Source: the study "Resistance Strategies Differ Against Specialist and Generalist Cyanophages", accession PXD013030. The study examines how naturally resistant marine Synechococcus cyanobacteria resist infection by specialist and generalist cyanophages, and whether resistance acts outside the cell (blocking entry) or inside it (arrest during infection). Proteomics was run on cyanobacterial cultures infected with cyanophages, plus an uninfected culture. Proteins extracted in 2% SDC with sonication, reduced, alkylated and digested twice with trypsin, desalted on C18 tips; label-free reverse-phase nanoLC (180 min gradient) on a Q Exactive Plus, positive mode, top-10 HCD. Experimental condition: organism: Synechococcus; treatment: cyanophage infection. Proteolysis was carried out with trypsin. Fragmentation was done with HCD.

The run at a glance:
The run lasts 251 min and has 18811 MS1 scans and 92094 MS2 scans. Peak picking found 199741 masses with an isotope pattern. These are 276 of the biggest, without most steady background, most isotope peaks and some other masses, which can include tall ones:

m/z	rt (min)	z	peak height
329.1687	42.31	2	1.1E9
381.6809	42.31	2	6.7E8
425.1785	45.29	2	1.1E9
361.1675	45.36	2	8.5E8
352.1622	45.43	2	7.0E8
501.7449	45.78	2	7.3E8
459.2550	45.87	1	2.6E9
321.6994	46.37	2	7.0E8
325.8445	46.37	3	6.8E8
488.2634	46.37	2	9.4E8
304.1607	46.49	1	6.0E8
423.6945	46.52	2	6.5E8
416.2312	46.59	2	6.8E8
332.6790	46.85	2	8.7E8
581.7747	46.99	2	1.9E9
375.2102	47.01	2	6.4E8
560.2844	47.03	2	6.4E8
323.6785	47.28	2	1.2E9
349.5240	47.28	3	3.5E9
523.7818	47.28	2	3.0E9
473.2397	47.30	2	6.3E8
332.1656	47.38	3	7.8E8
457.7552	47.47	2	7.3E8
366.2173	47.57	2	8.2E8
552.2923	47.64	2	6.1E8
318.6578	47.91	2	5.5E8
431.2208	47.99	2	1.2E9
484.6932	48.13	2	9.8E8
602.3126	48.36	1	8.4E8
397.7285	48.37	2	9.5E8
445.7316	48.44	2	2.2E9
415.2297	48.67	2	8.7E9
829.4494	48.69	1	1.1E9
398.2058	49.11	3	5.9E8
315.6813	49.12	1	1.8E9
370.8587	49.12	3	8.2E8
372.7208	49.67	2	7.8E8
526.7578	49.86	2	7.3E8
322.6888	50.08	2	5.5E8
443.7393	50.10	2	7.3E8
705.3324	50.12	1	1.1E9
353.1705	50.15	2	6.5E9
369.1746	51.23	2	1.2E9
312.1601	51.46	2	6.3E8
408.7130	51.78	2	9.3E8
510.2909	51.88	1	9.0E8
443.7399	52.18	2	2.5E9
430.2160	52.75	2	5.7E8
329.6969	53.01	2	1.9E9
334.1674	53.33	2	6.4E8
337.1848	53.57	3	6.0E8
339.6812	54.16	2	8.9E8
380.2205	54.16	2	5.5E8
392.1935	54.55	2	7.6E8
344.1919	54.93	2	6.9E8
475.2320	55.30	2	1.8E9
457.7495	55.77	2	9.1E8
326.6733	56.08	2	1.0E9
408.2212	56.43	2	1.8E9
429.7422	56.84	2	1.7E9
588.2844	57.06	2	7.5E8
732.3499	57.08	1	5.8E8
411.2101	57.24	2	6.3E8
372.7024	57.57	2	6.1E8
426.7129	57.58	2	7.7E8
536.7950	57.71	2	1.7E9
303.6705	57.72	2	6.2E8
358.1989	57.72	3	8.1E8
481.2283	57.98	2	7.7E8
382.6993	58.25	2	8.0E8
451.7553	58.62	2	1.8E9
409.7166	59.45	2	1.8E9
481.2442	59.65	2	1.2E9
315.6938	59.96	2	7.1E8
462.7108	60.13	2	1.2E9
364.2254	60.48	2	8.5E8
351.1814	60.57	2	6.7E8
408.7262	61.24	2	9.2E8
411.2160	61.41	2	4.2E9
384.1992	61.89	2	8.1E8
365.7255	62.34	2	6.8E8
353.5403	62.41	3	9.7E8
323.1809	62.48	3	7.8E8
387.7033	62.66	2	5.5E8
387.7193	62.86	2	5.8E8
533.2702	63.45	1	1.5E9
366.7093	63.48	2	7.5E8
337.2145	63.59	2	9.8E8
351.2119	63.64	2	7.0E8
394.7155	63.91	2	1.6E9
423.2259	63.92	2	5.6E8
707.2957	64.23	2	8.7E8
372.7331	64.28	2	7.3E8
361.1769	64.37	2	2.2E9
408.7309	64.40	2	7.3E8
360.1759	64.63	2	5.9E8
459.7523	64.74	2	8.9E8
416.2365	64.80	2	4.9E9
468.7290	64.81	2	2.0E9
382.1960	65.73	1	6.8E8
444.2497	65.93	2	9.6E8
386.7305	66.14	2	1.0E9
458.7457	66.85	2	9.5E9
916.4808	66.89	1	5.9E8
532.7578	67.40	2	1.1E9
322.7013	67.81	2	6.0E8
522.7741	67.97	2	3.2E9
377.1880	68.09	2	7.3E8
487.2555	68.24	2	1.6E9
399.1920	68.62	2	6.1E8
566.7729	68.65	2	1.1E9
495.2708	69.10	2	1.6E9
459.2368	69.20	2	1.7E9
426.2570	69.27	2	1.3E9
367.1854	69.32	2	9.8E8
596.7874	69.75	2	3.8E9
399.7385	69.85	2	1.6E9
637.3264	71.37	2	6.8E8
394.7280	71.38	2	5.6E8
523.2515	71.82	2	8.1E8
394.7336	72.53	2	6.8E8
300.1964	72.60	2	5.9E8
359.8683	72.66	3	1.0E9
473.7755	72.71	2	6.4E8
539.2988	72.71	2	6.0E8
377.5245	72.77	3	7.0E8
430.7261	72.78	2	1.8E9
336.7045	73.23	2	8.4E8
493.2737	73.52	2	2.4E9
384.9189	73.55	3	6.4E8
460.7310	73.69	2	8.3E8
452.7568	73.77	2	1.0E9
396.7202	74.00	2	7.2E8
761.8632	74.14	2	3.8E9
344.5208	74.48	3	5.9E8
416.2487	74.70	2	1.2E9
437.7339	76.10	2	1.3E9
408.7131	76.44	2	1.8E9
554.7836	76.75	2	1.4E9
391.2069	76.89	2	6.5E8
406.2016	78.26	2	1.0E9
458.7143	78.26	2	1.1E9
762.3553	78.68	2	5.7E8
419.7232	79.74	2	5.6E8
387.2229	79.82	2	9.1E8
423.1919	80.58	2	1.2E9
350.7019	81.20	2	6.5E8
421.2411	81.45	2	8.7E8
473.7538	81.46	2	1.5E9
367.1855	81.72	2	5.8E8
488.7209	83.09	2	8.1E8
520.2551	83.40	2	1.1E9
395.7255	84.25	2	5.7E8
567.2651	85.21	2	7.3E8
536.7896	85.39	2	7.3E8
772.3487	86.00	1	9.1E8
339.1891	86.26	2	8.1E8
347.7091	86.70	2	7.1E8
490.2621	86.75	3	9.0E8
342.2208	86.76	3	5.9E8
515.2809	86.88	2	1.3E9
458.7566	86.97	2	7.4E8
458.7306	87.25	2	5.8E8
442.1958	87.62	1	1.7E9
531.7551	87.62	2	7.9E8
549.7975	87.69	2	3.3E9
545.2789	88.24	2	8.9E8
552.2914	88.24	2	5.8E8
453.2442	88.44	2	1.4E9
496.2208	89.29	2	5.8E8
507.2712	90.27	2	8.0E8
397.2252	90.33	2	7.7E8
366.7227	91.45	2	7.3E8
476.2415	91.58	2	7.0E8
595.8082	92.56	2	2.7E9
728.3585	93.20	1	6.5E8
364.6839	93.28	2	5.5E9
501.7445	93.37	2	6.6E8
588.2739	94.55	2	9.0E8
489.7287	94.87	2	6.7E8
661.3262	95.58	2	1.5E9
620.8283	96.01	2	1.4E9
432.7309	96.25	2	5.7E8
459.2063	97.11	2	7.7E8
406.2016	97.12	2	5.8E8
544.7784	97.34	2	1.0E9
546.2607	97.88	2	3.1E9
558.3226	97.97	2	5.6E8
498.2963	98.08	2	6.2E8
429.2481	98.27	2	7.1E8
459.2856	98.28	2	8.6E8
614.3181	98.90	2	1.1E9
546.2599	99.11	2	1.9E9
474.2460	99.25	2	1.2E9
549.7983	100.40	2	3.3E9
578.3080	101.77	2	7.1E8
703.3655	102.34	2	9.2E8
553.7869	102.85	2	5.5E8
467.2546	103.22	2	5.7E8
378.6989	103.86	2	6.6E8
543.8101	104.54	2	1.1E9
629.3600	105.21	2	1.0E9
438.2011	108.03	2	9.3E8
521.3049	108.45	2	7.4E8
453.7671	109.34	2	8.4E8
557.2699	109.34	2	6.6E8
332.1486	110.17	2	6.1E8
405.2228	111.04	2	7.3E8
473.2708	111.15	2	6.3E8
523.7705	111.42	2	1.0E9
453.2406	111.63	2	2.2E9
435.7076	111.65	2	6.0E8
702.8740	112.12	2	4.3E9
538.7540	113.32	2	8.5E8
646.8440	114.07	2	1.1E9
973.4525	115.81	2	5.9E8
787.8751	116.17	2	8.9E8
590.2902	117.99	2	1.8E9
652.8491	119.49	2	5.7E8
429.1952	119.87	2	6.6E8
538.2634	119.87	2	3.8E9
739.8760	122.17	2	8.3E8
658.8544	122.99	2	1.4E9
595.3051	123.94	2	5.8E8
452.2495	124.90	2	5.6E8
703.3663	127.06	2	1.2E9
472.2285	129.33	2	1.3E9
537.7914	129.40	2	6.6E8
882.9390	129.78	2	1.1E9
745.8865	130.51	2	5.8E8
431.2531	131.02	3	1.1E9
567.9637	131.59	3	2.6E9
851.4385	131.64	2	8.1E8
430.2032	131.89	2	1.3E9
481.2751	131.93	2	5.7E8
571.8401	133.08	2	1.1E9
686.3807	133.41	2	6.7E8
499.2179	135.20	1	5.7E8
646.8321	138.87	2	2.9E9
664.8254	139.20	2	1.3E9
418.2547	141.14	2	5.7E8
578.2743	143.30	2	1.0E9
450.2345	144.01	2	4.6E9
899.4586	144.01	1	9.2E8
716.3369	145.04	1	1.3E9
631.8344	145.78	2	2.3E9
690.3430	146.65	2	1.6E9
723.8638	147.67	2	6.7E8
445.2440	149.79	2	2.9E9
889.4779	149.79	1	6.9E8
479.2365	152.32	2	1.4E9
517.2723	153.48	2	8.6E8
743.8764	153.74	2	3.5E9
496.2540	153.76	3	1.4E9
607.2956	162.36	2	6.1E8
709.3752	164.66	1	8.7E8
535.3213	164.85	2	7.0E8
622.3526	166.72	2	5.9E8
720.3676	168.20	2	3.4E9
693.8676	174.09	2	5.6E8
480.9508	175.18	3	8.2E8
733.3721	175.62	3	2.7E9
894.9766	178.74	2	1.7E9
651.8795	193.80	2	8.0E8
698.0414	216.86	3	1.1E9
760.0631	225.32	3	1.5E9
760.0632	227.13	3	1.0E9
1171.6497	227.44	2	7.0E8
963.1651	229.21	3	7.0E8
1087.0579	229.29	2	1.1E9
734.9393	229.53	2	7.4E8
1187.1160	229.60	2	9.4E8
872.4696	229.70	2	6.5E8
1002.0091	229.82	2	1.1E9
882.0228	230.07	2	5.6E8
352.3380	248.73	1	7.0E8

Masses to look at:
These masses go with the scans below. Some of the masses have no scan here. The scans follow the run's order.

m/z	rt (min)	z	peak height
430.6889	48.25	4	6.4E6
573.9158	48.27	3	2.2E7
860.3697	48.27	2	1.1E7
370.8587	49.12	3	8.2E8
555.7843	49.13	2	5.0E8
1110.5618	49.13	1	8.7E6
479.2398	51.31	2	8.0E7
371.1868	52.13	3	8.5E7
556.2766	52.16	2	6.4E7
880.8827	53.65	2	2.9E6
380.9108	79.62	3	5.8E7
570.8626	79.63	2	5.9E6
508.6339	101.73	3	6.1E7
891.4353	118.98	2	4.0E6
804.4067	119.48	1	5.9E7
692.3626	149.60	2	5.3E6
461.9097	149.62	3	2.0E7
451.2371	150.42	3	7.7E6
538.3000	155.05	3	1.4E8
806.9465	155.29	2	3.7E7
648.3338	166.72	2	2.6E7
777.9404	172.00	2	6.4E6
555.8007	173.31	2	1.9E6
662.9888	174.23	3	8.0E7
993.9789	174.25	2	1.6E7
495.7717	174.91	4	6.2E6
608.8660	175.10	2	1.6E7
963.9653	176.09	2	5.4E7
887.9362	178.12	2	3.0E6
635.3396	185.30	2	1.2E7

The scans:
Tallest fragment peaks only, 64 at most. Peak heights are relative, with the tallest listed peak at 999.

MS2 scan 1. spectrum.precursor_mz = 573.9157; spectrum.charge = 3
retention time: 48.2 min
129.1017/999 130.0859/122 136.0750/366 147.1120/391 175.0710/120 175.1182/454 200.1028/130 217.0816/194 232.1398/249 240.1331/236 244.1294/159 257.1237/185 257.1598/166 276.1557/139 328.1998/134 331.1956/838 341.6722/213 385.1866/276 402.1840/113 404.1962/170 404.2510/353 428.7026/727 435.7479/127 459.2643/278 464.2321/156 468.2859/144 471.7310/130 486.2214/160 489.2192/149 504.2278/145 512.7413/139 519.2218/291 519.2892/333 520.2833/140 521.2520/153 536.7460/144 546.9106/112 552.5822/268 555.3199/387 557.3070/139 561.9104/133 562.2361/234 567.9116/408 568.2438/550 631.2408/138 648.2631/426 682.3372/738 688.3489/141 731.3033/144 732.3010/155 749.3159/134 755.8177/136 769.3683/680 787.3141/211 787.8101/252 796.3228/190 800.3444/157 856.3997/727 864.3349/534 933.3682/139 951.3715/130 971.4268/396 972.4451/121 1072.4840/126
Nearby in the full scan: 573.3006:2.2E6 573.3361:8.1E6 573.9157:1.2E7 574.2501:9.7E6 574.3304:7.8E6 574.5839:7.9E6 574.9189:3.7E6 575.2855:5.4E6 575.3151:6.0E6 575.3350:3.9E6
Peak assignments:
129.1017 → y1-H2O
130.0859 → y1-NH3
136.0750 → immonium Y
147.1120 → y1
175.0710 → int. SS
217.0816 → int. TD
240.1331 → b2-NH3
244.1294 → int. DK
257.1598 → b2
276.1557 → y2
341.6722 → y5 2+
385.1866 → y6 2+
404.1962 → b3
404.2510 → y3
428.7026 → y7 2+
486.2214 → y8 2+
519.2218 → b4
536.7460 → y9 2+
552.5822 → precursor-CH4SO 3+
567.9116 → precursor-H2O 3+
568.2438 → precursor-NH3 3+
631.2408 → b5-NH3
648.2631 → b5
682.3372 → y5
731.3033 → b6-H2O
732.3010 → y12 2+
749.3159 → b6
769.3683 → y6
787.3141 → b13 2+
787.8101 → y13-NH3 2+
796.3228 → y13 2+
800.3444 → b7-CH4SO
856.3997 → y7
864.3349 → b7
933.3682 → b8-H2O
951.3715 → b8
971.4268 → y8
1072.4840 → y9
Candidates, best first:
* KQM(ox)DETDSSYDKEK, 0.99

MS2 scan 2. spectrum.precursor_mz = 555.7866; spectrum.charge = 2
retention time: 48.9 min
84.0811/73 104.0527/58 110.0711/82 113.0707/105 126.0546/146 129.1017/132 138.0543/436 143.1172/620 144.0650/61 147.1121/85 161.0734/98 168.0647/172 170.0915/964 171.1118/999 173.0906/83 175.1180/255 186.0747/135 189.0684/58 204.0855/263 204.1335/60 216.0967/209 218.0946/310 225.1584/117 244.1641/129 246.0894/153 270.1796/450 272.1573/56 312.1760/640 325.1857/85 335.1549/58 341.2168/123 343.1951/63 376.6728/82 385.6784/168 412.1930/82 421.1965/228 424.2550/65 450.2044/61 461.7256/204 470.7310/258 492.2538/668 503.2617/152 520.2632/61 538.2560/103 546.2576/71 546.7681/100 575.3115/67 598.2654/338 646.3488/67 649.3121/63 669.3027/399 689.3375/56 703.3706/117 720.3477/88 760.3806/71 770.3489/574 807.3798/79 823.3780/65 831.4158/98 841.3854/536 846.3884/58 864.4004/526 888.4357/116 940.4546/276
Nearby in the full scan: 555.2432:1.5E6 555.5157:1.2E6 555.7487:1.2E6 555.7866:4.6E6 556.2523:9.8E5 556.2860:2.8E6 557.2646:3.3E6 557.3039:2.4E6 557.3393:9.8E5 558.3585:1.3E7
Peak assignments:
110.0711 → immonium H
143.1172 → a2
171.1118 → b2
173.0906 → int. AT
175.1180 → y1
270.1796 → b3
272.1573 → int. VAT
312.1760 → y2
335.1549 → y6 2+
341.2168 → b4
343.1951 → int. VATA
376.6728 → y7-H2O 2+
385.6784 → y7 2+
412.1930 → y8-H2O 2+
421.1965 → y8 2+
424.2550 → b5-H2O
461.7256 → y9-H2O 2+
470.7310 → y9 2+
520.2632 → y10 2+
598.2654 → y5
669.3027 → y6
770.3489 → y7
823.3780 → y8-H2O
841.3854 → y8
940.4546 → y9
Candidates, best first:
* AVVATAGNDHR, 0.99

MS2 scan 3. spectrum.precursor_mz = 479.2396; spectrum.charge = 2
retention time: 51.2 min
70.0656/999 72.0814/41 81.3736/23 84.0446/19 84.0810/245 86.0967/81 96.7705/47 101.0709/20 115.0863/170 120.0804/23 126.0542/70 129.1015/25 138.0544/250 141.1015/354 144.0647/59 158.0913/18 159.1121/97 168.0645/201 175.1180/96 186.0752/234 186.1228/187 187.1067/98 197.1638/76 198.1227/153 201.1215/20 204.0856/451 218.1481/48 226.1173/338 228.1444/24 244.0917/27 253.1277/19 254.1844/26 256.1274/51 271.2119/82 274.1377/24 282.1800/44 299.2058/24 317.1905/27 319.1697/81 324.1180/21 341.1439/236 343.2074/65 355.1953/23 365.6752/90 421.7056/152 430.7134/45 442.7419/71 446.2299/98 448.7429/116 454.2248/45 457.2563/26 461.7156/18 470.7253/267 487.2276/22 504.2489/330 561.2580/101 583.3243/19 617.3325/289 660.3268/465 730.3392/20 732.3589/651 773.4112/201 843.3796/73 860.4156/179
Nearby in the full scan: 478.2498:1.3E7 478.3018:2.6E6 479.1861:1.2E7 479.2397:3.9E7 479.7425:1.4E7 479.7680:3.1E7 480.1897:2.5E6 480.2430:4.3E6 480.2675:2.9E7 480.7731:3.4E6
Peak assignments:
70.0656 → immonium P
84.0446 → immonium Q-NH3
86.0967 → immonium L/I
101.0709 → immonium Q
158.0913 → y1-NH3
175.1180 → y1
198.1227 → a2
226.1173 → b2
244.0917 → int. QD
319.1697 → y3
324.1180 → b3-NH3
341.1439 → b3
421.7056 → y8-H2O 2+
430.7134 → y8 2+
454.2248 → b4
470.7253 → precursor-NH3 2+
487.2276 → y5-NH3
504.2489 → y5
617.3325 → y6
732.3589 → y7
860.4156 → y8
Candidates, best first:
* PQDIGQSGR, 0.99

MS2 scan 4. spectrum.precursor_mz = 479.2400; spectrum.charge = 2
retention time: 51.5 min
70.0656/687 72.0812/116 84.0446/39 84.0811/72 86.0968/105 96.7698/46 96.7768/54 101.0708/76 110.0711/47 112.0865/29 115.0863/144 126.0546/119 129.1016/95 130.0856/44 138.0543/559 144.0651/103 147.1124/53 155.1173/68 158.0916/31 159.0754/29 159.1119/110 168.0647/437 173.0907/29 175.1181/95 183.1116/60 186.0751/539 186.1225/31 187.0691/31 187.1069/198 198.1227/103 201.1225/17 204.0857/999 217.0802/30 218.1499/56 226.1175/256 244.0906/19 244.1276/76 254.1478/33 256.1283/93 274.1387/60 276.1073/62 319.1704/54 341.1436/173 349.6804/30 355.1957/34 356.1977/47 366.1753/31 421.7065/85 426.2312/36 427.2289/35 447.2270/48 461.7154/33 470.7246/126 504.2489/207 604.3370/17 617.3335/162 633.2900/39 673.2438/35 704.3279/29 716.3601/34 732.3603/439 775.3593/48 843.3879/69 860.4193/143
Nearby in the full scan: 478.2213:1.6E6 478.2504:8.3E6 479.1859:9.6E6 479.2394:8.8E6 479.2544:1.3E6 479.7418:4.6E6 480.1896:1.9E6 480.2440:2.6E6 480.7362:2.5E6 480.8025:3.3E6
The same precursor as scan 3 and at about the same time. Recurring here: that scan's b2, b3, y1, y3, y5, y6, y7 and y8.
Peak assignments:
70.0656 → immonium P
84.0446 → immonium Q-NH3
86.0968 → immonium L/I
101.0708 → immonium Q
112.0865 → immonium R-NH3
158.0916 → y1-NH3
175.1181 → y1
198.1227 → a2
226.1175 → b2
319.1704 → y3
341.1436 → b3
421.7065 → y8-H2O 2+
447.2270 → y4
470.7246 → precursor-NH3 2+
504.2489 → y5
617.3335 → y6
732.3603 → y7
843.3879 → y8-NH3
860.4193 → y8
Candidates, best first:
* PQDIGQSGR, 0.99

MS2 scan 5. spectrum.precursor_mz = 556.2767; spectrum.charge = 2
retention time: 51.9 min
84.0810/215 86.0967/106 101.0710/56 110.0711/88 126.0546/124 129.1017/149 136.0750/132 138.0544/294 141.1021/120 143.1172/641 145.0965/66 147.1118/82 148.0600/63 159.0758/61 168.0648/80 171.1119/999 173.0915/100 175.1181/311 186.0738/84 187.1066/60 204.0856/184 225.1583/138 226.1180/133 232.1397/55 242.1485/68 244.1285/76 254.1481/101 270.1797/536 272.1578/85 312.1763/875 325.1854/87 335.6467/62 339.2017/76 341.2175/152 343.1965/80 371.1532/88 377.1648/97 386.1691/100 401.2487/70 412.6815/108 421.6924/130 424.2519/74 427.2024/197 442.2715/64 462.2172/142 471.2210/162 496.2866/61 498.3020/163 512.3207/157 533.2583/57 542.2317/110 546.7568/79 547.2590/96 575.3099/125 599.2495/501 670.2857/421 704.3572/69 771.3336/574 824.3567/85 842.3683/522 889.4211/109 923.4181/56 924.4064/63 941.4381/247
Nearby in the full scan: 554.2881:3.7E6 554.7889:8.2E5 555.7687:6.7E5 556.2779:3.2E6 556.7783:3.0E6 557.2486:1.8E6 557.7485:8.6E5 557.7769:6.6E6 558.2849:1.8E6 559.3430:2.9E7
Relative to scan 2, the neutral mass is about 0.98 Da heavier. Recurring here: scan 2's b2, b3, b4, y1 and y2. Shifted by that mass, divided by the ion's charge: scan 2's y5 to 599.2495, y6 to 670.2857, y6 2+ to 335.6467, y7 to 771.3336, y7 2+ to 386.1691.
Peak assignments:
110.0711 → immonium H
143.1172 → a2
145.0965 → int. AT-CO
171.1119 → b2
173.0915 → int. AT
175.1181 → y1
226.1180 → int. ATA-H2O
244.1285 → int. ATA
254.1481 → int. VAT-H2O
270.1797 → b3
272.1578 → int. VAT
312.1763 → y2
335.6467 → y6 2+
341.2175 → b4
343.1965 → int. VATA
377.1648 → y7-H2O 2+
386.1691 → y7 2+
412.6815 → y8-H2O 2+
421.6924 → y8 2+
424.2519 → b5-H2O
427.2024 → y3
462.2172 → y9-H2O 2+
471.2210 → y9 2+
542.2317 → y4
599.2495 → y5
670.2857 → y6
771.3336 → y7
824.3567 → y8-H2O
842.3683 → y8
924.4064 → y9-NH3
941.4381 → y9
Candidates, best first:
* AVVATAGN(deam)DHR, 0.99

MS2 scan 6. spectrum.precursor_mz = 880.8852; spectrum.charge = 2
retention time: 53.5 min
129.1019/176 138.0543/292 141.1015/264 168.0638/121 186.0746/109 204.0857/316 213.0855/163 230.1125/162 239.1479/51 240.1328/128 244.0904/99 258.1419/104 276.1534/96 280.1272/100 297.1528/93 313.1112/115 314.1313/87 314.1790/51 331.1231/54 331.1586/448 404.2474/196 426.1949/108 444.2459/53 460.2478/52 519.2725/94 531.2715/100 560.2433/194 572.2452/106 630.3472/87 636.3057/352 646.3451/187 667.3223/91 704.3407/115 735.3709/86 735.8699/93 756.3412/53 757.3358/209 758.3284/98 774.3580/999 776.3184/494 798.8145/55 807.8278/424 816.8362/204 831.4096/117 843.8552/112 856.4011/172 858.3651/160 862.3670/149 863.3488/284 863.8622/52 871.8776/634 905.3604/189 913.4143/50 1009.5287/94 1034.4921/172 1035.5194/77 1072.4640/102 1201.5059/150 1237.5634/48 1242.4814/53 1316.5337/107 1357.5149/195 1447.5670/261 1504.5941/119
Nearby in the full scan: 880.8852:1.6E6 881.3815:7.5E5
Peak assignments: -
Candidates, best first: unassigned

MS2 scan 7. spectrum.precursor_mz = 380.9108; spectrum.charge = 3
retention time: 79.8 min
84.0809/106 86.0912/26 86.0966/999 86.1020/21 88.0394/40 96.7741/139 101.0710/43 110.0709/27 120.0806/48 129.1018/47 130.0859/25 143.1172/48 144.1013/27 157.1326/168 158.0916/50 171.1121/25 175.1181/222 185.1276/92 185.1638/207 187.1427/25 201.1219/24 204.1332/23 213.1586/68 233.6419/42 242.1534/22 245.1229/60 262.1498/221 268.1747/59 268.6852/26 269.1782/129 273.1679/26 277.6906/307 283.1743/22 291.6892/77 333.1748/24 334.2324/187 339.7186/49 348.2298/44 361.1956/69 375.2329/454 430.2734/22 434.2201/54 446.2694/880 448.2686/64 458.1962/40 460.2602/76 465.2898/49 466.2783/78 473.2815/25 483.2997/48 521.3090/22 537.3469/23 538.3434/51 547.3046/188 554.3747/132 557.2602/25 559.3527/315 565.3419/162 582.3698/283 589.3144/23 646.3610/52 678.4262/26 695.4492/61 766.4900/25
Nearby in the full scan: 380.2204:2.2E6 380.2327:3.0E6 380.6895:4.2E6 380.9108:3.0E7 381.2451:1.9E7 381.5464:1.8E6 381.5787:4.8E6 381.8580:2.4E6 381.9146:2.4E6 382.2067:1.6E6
Peak assignments:
84.0809 → immonium K-NH3
86.0966 → immonium L/I
157.1326 → int. LA-CO
158.0916 → y1-NH3
175.1181 → y1
185.1276 → int. LA
185.1638 → int. VL-CO
201.1219 → int. TV
213.1586 → int. VL
233.6419 → b4-NH3 2+
242.1534 → b4 2+
245.1229 → y2-NH3
262.1498 → y2
268.1747 → b2-NH3
283.1743 → b5-NH3 2+
291.6892 → b5 2+
339.7186 → b6-NH3 2+
348.2298 → b6 2+
375.2329 → y3
446.2694 → y4
465.2898 → b4-H2O
466.2783 → b4-NH3
483.2997 → b4
554.3747 → a5
559.3527 → y5
565.3419 → b5-NH3
582.3698 → b5
678.4262 → b6-NH3
695.4492 → b6
766.4900 → b7
Candidates, best first:
* KRPTVLALSR, 0.99

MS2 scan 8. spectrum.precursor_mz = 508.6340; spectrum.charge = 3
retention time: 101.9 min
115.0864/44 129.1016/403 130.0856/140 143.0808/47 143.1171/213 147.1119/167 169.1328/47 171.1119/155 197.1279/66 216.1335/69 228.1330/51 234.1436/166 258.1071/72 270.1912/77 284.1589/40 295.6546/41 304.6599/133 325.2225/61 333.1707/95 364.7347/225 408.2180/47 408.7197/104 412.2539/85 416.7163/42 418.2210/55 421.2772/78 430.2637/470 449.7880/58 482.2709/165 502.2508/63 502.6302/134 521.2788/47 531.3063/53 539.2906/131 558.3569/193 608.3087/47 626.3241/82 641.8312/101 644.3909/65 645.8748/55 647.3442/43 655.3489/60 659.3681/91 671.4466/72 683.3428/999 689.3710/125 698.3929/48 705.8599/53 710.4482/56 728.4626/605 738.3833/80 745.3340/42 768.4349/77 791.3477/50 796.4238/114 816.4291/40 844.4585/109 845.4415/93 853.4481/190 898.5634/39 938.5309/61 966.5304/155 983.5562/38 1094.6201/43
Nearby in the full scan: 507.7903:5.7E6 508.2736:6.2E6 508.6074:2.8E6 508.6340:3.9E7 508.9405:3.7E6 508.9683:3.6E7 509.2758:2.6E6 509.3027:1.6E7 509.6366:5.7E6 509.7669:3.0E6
Peak assignments:
129.1016 → y1-H2O
130.0856 → y1-NH3
143.1171 → int. GI-CO
147.1119 → y1
169.1328 → int. PV-CO
171.1119 → int. GI
197.1279 → int. PV
216.1335 → y2-H2O
228.1330 → int. GIG
234.1436 → y2
284.1589 → int. PVS
325.2225 → int. KPV
364.7347 → y7 2+
412.2539 → y4-H2O
421.2772 → y8 2+
430.2637 → y4
449.7880 → y9 2+
502.6302 → precursor-H2O 3+
521.2788 → b5-H2O
539.2906 → b5
558.3569 → y5
608.3087 → b6-H2O
626.3241 → b6
645.8748 → b13 2+
671.4466 → y6
683.3428 → b7
710.4482 → y7-H2O
728.4626 → y7
796.4238 → b8
853.4481 → b9
898.5634 → y9
938.5309 → a10
966.5304 → b10
1094.6201 → b11
Candidates, best first:
* QIPE(me)GSGIGIKPVSK, 0.80

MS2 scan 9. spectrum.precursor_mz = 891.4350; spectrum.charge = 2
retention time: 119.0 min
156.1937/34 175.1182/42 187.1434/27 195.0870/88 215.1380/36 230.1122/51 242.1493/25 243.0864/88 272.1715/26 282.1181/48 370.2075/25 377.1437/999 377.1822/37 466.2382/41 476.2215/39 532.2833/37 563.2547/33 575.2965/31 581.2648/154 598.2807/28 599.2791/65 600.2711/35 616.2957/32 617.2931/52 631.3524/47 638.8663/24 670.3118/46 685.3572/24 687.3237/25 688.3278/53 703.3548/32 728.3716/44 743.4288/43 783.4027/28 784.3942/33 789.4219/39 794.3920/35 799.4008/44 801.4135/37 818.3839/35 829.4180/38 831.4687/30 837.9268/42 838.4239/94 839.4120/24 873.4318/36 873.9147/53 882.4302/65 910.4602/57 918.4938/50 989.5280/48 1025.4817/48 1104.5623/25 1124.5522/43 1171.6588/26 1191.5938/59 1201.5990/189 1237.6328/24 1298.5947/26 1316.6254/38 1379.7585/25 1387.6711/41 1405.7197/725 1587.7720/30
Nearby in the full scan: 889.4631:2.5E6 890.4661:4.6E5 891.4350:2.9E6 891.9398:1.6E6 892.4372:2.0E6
Peak assignments:
195.0870 → b2
282.1181 → b3
466.2382 → b5
563.2547 → b6-H2O
581.2648 → b6
794.3920 → y14 2+
818.3839 → b15 2+
882.4302 → precursor-H2O 2+
989.5280 → y8
1201.5990 → y10
1316.6254 → y11
1387.6711 → y12
1587.7720 → y14
Candidates, best first:
* GHSLADPDELRSAE(me)E(me)K, 0.15
* GHSLADPDE(me)LRSAEE(me)K, 0.15
* GHSLADPDE(me)LRSAE(me)EK, 0.15
* GHSLADPDELR(me)SAEE(me)K, 0.15
These differ only in where the modification sits.

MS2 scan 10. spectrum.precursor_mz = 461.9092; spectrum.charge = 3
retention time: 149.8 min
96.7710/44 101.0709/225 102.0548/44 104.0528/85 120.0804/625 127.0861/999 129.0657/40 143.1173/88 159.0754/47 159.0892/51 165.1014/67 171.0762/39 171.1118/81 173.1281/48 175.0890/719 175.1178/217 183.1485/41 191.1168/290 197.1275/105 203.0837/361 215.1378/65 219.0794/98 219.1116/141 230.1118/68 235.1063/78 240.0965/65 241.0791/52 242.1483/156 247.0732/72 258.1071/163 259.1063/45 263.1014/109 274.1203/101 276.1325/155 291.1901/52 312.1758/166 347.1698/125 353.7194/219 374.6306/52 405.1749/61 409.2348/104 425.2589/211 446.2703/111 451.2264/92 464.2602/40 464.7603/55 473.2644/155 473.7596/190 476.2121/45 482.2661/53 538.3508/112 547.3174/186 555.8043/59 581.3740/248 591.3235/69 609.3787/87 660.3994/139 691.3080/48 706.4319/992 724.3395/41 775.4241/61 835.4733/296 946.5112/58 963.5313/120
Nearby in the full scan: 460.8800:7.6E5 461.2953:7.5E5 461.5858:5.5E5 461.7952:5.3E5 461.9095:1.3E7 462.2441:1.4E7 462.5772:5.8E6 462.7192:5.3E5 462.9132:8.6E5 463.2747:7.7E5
Peak assignments:
101.0709 → immonium Q
102.0548 → immonium E
104.0528 → immonium M
120.0804 → immonium F
175.0890 → a2
175.1178 → y1
191.1168 → int. AF-CO
203.0837 → b2
219.1116 → int. AF
230.1118 → int. QE-CO
240.0965 → int. QE-H2O
258.1071 → int. QE
274.1203 → b3
276.1325 → int. FQ
312.1758 → y2
347.1698 → int. AFQ
353.7194 → y6 2+
405.1749 → int. FQE
409.2348 → y7-H2O 2+
425.2589 → y3
473.2644 → y8-H2O 2+
473.7596 → y8-NH3 2+
476.2121 → int. AFQE
482.2661 → y8 2+
555.8043 → y9 2+
591.3235 → y10 2+
609.3787 → y5
706.4319 → y6
835.4733 → y7
946.5112 → y8-NH3
963.5313 → y8
Candidates, best first:
* AMAFQEPALLHR, 0.99

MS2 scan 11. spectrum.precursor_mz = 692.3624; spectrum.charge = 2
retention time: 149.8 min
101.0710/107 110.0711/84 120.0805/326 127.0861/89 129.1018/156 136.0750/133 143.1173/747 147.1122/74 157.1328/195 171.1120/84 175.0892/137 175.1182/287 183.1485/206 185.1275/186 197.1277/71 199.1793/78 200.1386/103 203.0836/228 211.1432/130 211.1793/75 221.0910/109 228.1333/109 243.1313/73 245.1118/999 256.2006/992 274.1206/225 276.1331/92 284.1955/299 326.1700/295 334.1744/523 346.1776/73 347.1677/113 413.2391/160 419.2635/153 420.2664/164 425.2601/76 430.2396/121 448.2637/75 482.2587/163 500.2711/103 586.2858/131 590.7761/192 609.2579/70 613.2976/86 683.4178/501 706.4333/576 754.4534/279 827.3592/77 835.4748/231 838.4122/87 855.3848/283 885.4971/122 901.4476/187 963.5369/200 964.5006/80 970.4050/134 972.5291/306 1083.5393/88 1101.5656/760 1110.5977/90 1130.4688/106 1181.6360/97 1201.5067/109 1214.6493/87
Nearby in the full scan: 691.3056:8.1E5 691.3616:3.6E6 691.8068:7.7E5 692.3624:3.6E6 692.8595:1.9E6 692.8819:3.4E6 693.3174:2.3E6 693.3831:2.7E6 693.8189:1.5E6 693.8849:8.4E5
The same neutral mass as scan 10, at another charge and at about the same time. The peaks in common include scan 10's b2, b3, y1, y3, y6, y7 and y8.
Peak assignments:
101.0710 → immonium Q
110.0711 → immonium H
120.0805 → immonium F
175.0892 → a2
175.1182 → y1
203.0836 → b2
274.1206 → b3
425.2601 → y3
706.4333 → y6
835.4748 → y7
963.5369 → y8
1110.5977 → y9
1181.6360 → y10
Candidates, best first:
* AMAFQEPALLHR, 0.99

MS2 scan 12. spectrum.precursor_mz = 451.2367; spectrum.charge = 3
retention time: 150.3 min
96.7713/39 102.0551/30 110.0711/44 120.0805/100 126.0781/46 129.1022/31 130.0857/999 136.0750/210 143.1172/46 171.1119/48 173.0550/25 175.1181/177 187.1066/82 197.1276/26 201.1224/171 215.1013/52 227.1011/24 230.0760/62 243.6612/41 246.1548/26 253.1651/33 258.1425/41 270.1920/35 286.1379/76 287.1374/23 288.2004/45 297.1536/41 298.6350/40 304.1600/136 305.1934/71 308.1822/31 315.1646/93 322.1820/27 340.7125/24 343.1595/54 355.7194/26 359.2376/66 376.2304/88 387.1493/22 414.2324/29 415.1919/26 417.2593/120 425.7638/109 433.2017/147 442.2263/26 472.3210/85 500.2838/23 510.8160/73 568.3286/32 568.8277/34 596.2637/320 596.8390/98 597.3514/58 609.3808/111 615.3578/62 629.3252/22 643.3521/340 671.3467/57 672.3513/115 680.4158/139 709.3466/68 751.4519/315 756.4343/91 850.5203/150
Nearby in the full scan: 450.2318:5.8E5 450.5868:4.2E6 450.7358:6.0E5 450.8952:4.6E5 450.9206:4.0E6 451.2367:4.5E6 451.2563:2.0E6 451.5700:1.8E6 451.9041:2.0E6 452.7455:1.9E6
Peak assignments:
102.0551 → immonium E
120.0805 → immonium F
136.0750 → immonium Y
175.1181 → y1
253.1651 → b2-NH3
270.1920 → b2
298.6350 → y4 2+
304.1600 → y2
322.1820 → b5 2+
415.1919 → y3-H2O
417.2593 → b3
433.2017 → y3
596.2637 → y4
615.3578 → a5
643.3521 → b5
709.3466 → y5
756.4343 → b6
Candidates, best first:
* LRFPEIYEER, 0.99

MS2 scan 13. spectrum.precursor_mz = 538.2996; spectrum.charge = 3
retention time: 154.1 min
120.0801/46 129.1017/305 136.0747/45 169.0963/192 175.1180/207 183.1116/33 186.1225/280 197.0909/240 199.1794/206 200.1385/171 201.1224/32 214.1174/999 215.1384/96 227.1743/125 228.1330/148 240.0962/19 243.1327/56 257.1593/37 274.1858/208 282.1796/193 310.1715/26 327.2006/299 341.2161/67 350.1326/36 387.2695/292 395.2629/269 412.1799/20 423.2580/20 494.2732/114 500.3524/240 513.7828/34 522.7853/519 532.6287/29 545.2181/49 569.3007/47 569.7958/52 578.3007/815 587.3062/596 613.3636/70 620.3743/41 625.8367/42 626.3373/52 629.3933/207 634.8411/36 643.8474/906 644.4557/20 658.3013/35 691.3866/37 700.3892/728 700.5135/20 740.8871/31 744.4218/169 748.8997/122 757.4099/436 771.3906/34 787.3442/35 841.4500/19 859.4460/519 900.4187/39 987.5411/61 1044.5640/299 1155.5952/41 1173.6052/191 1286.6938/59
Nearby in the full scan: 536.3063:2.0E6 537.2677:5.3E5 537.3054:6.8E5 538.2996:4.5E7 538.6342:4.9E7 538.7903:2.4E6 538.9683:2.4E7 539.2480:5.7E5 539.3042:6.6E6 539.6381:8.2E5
Peak assignments: -
Candidates, best first: no peptide assigned

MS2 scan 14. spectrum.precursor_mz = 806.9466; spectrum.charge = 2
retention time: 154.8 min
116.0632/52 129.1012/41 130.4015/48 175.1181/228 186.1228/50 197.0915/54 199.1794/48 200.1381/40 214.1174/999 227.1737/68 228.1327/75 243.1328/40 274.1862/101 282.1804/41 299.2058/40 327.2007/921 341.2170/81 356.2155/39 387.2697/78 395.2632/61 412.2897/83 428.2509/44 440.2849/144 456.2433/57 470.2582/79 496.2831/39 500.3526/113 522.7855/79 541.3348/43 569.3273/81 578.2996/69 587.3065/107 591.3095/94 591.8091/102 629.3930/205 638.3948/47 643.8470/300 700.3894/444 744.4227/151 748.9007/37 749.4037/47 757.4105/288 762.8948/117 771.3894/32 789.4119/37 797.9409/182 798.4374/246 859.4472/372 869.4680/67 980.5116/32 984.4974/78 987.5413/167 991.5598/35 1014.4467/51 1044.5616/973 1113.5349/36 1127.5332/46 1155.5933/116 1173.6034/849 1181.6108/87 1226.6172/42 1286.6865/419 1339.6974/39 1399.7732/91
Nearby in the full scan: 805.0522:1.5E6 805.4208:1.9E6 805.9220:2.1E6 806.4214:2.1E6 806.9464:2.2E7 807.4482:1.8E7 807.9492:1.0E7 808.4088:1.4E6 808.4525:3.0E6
Peak assignments: -
Candidates, best first: unknown

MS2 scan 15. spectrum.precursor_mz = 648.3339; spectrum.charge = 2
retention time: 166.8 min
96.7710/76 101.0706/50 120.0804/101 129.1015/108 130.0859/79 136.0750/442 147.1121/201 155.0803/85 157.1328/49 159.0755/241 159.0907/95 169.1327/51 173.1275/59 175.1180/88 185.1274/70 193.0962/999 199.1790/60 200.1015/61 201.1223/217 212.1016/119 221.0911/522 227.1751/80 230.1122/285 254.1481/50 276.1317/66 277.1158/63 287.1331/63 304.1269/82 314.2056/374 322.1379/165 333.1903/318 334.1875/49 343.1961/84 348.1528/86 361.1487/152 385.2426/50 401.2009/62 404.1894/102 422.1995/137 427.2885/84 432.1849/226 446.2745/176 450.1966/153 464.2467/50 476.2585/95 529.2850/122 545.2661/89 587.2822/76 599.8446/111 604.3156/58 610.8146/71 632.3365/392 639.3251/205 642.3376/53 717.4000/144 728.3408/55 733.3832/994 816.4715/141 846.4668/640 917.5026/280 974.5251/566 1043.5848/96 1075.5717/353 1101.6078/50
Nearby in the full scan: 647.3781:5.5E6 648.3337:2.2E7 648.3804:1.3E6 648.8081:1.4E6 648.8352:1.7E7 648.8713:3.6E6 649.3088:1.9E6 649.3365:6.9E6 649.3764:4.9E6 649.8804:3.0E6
Peak assignments:
129.1015 → y1-H2O
130.0859 → y1-NH3
136.0750 → immonium Y
147.1121 → y1
159.0755 → int. TG
159.0907 → immonium W
173.1275 → int. VT-CO
193.0962 → a2
201.1223 → int. VT
221.0911 → b2
304.1269 → b3-H2O
322.1379 → b3
333.1903 → y2
343.1961 → int. TAAV
401.2009 → int. TGEL
446.2745 → y3
529.2850 → y10-H2O 2+
545.2661 → b6-H2O
610.8146 → y11-H2O 2+
632.3365 → y5
639.3251 → precursor-H2O 2+
733.3832 → y6
974.5251 → y9
1075.5717 → y10
Candidates, best first:
* GYTAAVTGELWK, 0.99

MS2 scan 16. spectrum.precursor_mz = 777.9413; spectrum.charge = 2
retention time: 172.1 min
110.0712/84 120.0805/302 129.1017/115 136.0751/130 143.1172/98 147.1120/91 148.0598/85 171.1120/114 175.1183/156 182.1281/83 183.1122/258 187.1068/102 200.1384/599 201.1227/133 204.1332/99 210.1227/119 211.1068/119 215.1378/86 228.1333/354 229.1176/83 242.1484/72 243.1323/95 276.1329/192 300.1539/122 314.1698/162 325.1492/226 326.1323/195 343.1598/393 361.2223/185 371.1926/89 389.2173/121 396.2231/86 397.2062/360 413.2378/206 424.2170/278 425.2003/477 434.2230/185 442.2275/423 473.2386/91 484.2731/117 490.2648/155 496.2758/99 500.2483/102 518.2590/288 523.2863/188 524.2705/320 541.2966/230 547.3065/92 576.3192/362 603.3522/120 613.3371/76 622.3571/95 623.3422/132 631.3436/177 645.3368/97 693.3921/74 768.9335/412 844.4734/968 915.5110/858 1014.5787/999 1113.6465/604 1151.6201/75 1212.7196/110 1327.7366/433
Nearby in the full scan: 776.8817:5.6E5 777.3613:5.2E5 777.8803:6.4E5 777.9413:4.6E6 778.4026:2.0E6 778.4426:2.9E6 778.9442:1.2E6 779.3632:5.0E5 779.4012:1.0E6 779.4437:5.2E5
Peak assignments:
129.1017 → y1-H2O
143.1172 → int. VA-CO
147.1120 → y1
171.1120 → int. VA
183.1122 → int. SL-H2O
187.1068 → y2-NH3
201.1227 → int. SL
204.1332 → y2
211.1068 → int. VE-H2O
215.1378 → int. LT
229.1176 → int. VE
325.1492 → b3-H2O
326.1323 → b3-NH3
343.1598 → b3
424.2170 → b4-H2O
425.2003 → b4-NH3
434.2230 → y4
442.2275 → b4
523.2863 → b5-H2O
524.2705 → b5-NH3
541.2966 → b5
547.3065 → y5
622.3571 → b6-H2O
623.3422 → b6-NH3
693.3921 → b7-H2O
768.9335 → precursor-H2O 2+
844.4734 → y8
915.5110 → y9
1014.5787 → y10
1113.6465 → y11
1212.7196 → y12
Candidates, best first:
* NVEVVVAPSLLTEGK, 0.99

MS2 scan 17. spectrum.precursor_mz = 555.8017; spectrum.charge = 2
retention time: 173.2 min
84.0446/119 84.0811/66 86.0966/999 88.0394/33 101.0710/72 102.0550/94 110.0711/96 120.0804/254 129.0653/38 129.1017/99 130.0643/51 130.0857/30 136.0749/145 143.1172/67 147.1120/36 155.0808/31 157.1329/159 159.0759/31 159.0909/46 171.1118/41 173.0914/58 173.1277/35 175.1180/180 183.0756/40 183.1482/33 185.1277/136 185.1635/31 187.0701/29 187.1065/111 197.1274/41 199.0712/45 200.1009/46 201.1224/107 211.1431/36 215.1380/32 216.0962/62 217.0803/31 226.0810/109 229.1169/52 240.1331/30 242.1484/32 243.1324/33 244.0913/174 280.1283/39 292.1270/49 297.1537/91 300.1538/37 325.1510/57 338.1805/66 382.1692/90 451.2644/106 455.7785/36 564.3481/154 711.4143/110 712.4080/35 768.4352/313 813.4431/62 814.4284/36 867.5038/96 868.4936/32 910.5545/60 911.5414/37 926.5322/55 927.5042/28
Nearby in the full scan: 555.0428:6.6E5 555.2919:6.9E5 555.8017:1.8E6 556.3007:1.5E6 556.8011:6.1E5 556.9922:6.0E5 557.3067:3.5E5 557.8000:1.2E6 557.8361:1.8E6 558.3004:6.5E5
Peak assignments:
84.0446 → immonium E-H2O
86.0966 → immonium L/I
102.0550 → a1
120.0804 → immonium F
136.0749 → immonium Y
175.1180 → y1
216.0962 → a2
226.0810 → b2-H2O
244.0913 → b2
325.1510 → b3-H2O
338.1805 → y2
382.1692 → b4-H2O
451.2644 → y3
564.3481 → y4
711.4143 → y5
768.4352 → y6
867.5038 → y7
Candidates, best first:
* ENVGFLLYR, 0.99

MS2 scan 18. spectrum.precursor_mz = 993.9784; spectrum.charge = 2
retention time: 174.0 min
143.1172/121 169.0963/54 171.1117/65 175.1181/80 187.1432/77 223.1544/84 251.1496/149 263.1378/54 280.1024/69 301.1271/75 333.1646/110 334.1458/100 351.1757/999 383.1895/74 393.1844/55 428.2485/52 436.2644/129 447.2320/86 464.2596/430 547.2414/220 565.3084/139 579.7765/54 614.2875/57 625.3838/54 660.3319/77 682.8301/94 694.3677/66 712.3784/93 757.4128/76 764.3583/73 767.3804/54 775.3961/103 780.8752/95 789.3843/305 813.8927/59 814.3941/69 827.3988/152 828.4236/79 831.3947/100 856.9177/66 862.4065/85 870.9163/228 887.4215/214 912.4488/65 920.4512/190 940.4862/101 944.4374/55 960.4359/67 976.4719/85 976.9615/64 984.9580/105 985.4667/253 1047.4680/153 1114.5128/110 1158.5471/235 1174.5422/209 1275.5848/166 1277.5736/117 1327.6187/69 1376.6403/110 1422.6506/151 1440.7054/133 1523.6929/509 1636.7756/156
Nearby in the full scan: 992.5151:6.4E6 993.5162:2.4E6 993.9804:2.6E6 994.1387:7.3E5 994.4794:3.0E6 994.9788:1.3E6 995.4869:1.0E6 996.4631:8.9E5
Peak assignments:
223.1544 → int. HI-CO
251.1496 → int. HI
263.1378 → int. YV
301.1271 → int. HY
333.1646 → b3-H2O
334.1458 → b3-NH3
351.1757 → b3
436.2644 → a4
447.2320 → b4-NH3
464.2596 → b4
565.3084 → b5
660.3319 → y5
694.3677 → b6-H2O
712.3784 → b6
780.8752 → b14-NH3 2+
789.3843 → b14 2+
827.3988 → b7
831.3947 → y7
862.4065 → b15-NH3 2+
870.9163 → b15 2+
887.4215 → y15 2+
920.4512 → b16 2+
940.4862 → b8
944.4374 → y16 2+
960.4359 → y8
985.4667 → precursor-NH3 2+
1047.4680 → y9
1275.5848 → y11
1327.6187 → b12
1422.6506 → y12
1440.7054 → b13
1523.6929 → y13
1636.7756 → y14
Candidates, best first:
* VNHITFDLSEGNLHYVE, 0.99

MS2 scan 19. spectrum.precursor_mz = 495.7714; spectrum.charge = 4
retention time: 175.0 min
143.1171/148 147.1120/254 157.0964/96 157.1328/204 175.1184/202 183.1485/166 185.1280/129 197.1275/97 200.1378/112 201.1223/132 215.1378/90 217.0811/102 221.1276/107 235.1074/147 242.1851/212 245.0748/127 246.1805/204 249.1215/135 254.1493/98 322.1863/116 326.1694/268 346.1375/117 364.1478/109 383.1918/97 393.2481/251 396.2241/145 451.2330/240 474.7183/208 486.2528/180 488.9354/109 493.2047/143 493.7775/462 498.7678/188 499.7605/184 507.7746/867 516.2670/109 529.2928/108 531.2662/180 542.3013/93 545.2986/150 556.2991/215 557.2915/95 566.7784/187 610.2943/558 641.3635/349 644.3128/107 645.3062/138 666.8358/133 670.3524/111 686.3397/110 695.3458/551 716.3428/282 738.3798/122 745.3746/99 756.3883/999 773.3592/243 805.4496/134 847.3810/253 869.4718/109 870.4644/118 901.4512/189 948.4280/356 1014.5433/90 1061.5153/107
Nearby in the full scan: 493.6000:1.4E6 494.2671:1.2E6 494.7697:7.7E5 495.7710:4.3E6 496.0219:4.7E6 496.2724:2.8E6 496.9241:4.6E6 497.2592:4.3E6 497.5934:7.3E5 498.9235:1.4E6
Peak assignments:
147.1120 → y1
197.1275 → y3 2+
242.1851 → b2
246.1805 → y2
326.1694 → int. PLD
346.1375 → int. DFT-H2O
364.1478 → int. DFT
393.2481 → y3
451.2330 → b8 2+
498.7678 → b9-H2O 2+
507.7746 → b9 2+
556.2991 → b10 2+
641.3635 → y5
670.3524 → b12 2+
738.3798 → y6-H2O
756.3883 → y6
869.4718 → y7
901.4512 → b8
1014.5433 → b9
Candidates, best first:
* LKTDGKEELPLDFTFVK, 0.99

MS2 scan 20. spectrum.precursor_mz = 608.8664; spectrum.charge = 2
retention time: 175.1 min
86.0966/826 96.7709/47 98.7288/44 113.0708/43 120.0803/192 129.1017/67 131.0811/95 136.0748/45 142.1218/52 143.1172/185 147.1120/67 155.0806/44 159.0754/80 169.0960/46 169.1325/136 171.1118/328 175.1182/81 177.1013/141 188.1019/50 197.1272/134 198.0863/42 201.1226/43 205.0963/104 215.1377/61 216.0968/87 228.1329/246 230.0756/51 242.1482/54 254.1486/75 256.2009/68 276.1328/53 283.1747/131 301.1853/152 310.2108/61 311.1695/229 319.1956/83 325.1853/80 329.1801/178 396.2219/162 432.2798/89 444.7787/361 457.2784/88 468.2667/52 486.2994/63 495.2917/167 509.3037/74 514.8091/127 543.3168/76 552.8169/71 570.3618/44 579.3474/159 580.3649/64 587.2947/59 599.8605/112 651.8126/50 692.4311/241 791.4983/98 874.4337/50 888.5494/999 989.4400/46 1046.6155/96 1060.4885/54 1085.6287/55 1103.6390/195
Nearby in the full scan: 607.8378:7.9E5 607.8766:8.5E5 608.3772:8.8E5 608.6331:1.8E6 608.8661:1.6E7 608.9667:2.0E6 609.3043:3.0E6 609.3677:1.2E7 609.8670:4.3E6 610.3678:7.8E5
Peak assignments:
86.0966 → immonium L/I
120.0803 → immonium F
129.1017 → y1-H2O
131.0811 → int. GT-CO
143.1172 → a2
147.1120 → y1
159.0754 → int. GT
169.1325 → int. PV-CO
171.1118 → b2
197.1272 → int. PV
198.0863 → int. GGT-H2O
201.1226 → y2-NH3
215.1377 → int. LT
216.0968 → int. GGT
228.1329 → b3
301.1853 → y3-H2O
310.2108 → int. PVI
311.1695 → b4-H2O
319.1956 → y3
329.1801 → b4
432.2798 → y4
444.7787 → y8 2+
457.2784 → int. PVIF
486.2994 → y9-H2O 2+
514.8091 → y10-H2O 2+
543.3168 → y11-H2O 2+
570.3618 → int. PVIFL
579.3474 → y5
599.8605 → precursor-H2O 2+
692.4311 → y6
791.4983 → y7
888.5494 → y8
1046.6155 → y10
1085.6287 → y11-H2O
1103.6390 → y11
Candidates, best first:
* LGGTPVIFLTAK, 0.99

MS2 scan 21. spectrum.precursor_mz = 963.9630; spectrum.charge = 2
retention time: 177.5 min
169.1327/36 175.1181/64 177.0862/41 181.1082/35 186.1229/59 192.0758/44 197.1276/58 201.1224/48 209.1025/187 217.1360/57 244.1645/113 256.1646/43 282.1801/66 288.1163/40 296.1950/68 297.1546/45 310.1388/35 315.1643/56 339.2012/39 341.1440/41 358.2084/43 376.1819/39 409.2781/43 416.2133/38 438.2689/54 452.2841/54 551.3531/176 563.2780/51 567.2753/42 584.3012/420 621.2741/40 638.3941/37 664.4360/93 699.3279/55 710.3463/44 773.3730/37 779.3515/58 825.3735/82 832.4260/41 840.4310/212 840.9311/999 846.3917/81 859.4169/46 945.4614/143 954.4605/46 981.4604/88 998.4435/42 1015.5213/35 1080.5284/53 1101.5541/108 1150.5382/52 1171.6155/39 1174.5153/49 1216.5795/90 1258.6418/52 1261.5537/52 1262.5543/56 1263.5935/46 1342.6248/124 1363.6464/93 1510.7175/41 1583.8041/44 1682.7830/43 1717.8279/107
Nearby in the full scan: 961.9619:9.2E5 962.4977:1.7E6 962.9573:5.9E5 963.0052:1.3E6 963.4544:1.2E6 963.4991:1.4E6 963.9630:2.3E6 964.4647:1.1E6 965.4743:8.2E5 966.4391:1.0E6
Peak assignments: -
Candidates, best first: no peptide assigned

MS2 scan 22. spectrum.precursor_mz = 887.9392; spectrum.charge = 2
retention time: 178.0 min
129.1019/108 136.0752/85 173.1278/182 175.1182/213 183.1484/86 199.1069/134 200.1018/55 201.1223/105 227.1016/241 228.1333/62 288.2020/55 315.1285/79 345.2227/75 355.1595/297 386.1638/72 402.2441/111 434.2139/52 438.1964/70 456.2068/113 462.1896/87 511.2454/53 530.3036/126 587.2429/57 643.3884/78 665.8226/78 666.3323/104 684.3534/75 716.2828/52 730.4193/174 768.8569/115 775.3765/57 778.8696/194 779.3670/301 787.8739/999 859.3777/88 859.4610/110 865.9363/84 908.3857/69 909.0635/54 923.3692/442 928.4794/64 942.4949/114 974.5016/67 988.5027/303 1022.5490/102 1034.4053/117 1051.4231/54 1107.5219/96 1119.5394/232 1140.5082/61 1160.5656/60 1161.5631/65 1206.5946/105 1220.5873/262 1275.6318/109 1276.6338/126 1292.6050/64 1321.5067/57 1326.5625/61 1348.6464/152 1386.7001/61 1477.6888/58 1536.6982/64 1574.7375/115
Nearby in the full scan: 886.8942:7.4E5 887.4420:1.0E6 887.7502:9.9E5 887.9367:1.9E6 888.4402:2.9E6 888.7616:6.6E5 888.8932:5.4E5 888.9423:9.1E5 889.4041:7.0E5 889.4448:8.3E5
Peak assignments:
173.1278 → a2
175.1182 → y1
199.1069 → int. PE-CO
201.1223 → b2
227.1016 → int. PE
228.1333 → int. NL
288.2020 → y2
355.1595 → int. PEQ
402.2441 → y3
456.2068 → int. PEQT
530.3036 → y4
587.2429 → int. PEQTM
643.3884 → y5
665.8226 → y11-H2O 2+
730.4193 → y6
778.8696 → y13-H2O 2+
779.3670 → y13-NH3 2+
787.8739 → y13 2+
859.4610 → y7
988.5027 → y8
1119.5394 → y9
1220.5873 → y10
1348.6464 → y11
1477.6888 → y12
1574.7375 → y13
Candidates, best first:
* SIPEQTMEESLQNLR, 0.90

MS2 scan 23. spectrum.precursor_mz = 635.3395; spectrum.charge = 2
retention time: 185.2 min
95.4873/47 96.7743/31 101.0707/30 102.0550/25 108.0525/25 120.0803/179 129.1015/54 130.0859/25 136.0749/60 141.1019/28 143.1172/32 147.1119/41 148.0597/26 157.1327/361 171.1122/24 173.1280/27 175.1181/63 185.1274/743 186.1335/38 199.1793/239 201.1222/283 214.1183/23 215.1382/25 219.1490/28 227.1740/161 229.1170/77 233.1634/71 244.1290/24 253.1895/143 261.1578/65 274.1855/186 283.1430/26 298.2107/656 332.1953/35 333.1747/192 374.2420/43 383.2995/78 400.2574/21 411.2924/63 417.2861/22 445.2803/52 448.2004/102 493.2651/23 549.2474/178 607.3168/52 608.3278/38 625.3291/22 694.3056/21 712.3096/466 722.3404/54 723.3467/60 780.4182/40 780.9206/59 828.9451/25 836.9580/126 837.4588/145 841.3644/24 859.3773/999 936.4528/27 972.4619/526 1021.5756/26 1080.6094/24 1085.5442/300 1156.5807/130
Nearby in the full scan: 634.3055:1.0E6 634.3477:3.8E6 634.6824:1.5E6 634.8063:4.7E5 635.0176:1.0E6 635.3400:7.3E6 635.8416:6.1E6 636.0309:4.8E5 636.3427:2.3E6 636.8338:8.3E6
Peak assignments:
102.0550 → immonium E
120.0803 → immonium F
129.1015 → y1-H2O
130.0859 → y1-NH3
136.0749 → immonium Y
147.1119 → y1
157.1327 → a2
185.1274 → b2
199.1793 → int. LL-CO
227.1740 → int. LL
233.1634 → int. LF-CO
261.1578 → int. LF
298.2107 → b3
333.1747 → y3
374.2420 → int. LLF
383.2995 → a4
411.2924 → b4
445.2803 → int. ALLF
448.2004 → y4
549.2474 → y5
694.3056 → y6-H2O
712.3096 → y6
841.3644 → y7-H2O
859.3773 → y7
972.4619 → y8
1085.5442 → y9
1156.5807 → y10
Candidates, best first:
* LALLFYTDGEK, 0.65
* IALLFYTDGEK, 0.35
Mass alone cannot separate the I and L versions.

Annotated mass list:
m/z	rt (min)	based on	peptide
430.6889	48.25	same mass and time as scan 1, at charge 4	KQM(ox)DETDSSYDKEK
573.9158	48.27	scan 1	KQM(ox)DETDSSYDKEK
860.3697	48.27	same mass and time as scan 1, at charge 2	KQM(ox)DETDSSYDKEK
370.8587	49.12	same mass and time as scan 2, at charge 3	AVVATAGNDHR
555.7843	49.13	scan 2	AVVATAGNDHR
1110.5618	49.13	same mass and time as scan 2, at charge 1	AVVATAGNDHR
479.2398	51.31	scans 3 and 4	PQDIGQSGR
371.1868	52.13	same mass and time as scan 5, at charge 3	AVVATAGN(deam)DHR
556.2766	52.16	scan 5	AVVATAGN(deam)DHR
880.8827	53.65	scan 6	no label
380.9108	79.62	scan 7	KRPTVLALSR
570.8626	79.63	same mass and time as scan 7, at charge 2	KRPTVLALSR
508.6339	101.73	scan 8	QIPE(me)GSGIGIKPVSK (uncertain)
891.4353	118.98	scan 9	GHSLADPDELRSAE(me)E(me)K (only a guess)
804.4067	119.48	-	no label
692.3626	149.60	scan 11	AMAFQEPALLHR
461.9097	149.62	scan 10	AMAFQEPALLHR
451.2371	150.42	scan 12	LRFPEIYEER
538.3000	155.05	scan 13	no label
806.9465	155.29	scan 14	no label
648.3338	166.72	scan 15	GYTAAVTGELWK
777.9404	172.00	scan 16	NVEVVVAPSLLTEGK
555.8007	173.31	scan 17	ENVGFLLYR
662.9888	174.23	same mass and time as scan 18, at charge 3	VNHITFDLSEGNLHYVE
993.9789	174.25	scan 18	VNHITFDLSEGNLHYVE
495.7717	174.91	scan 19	LKTDGKEELPLDFTFVK
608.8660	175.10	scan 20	LGGTPVIFLTAK
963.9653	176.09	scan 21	no label
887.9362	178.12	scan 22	SIPEQTMEESLQNLR
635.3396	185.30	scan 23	LALLFYTDGEK (I or L uncertain)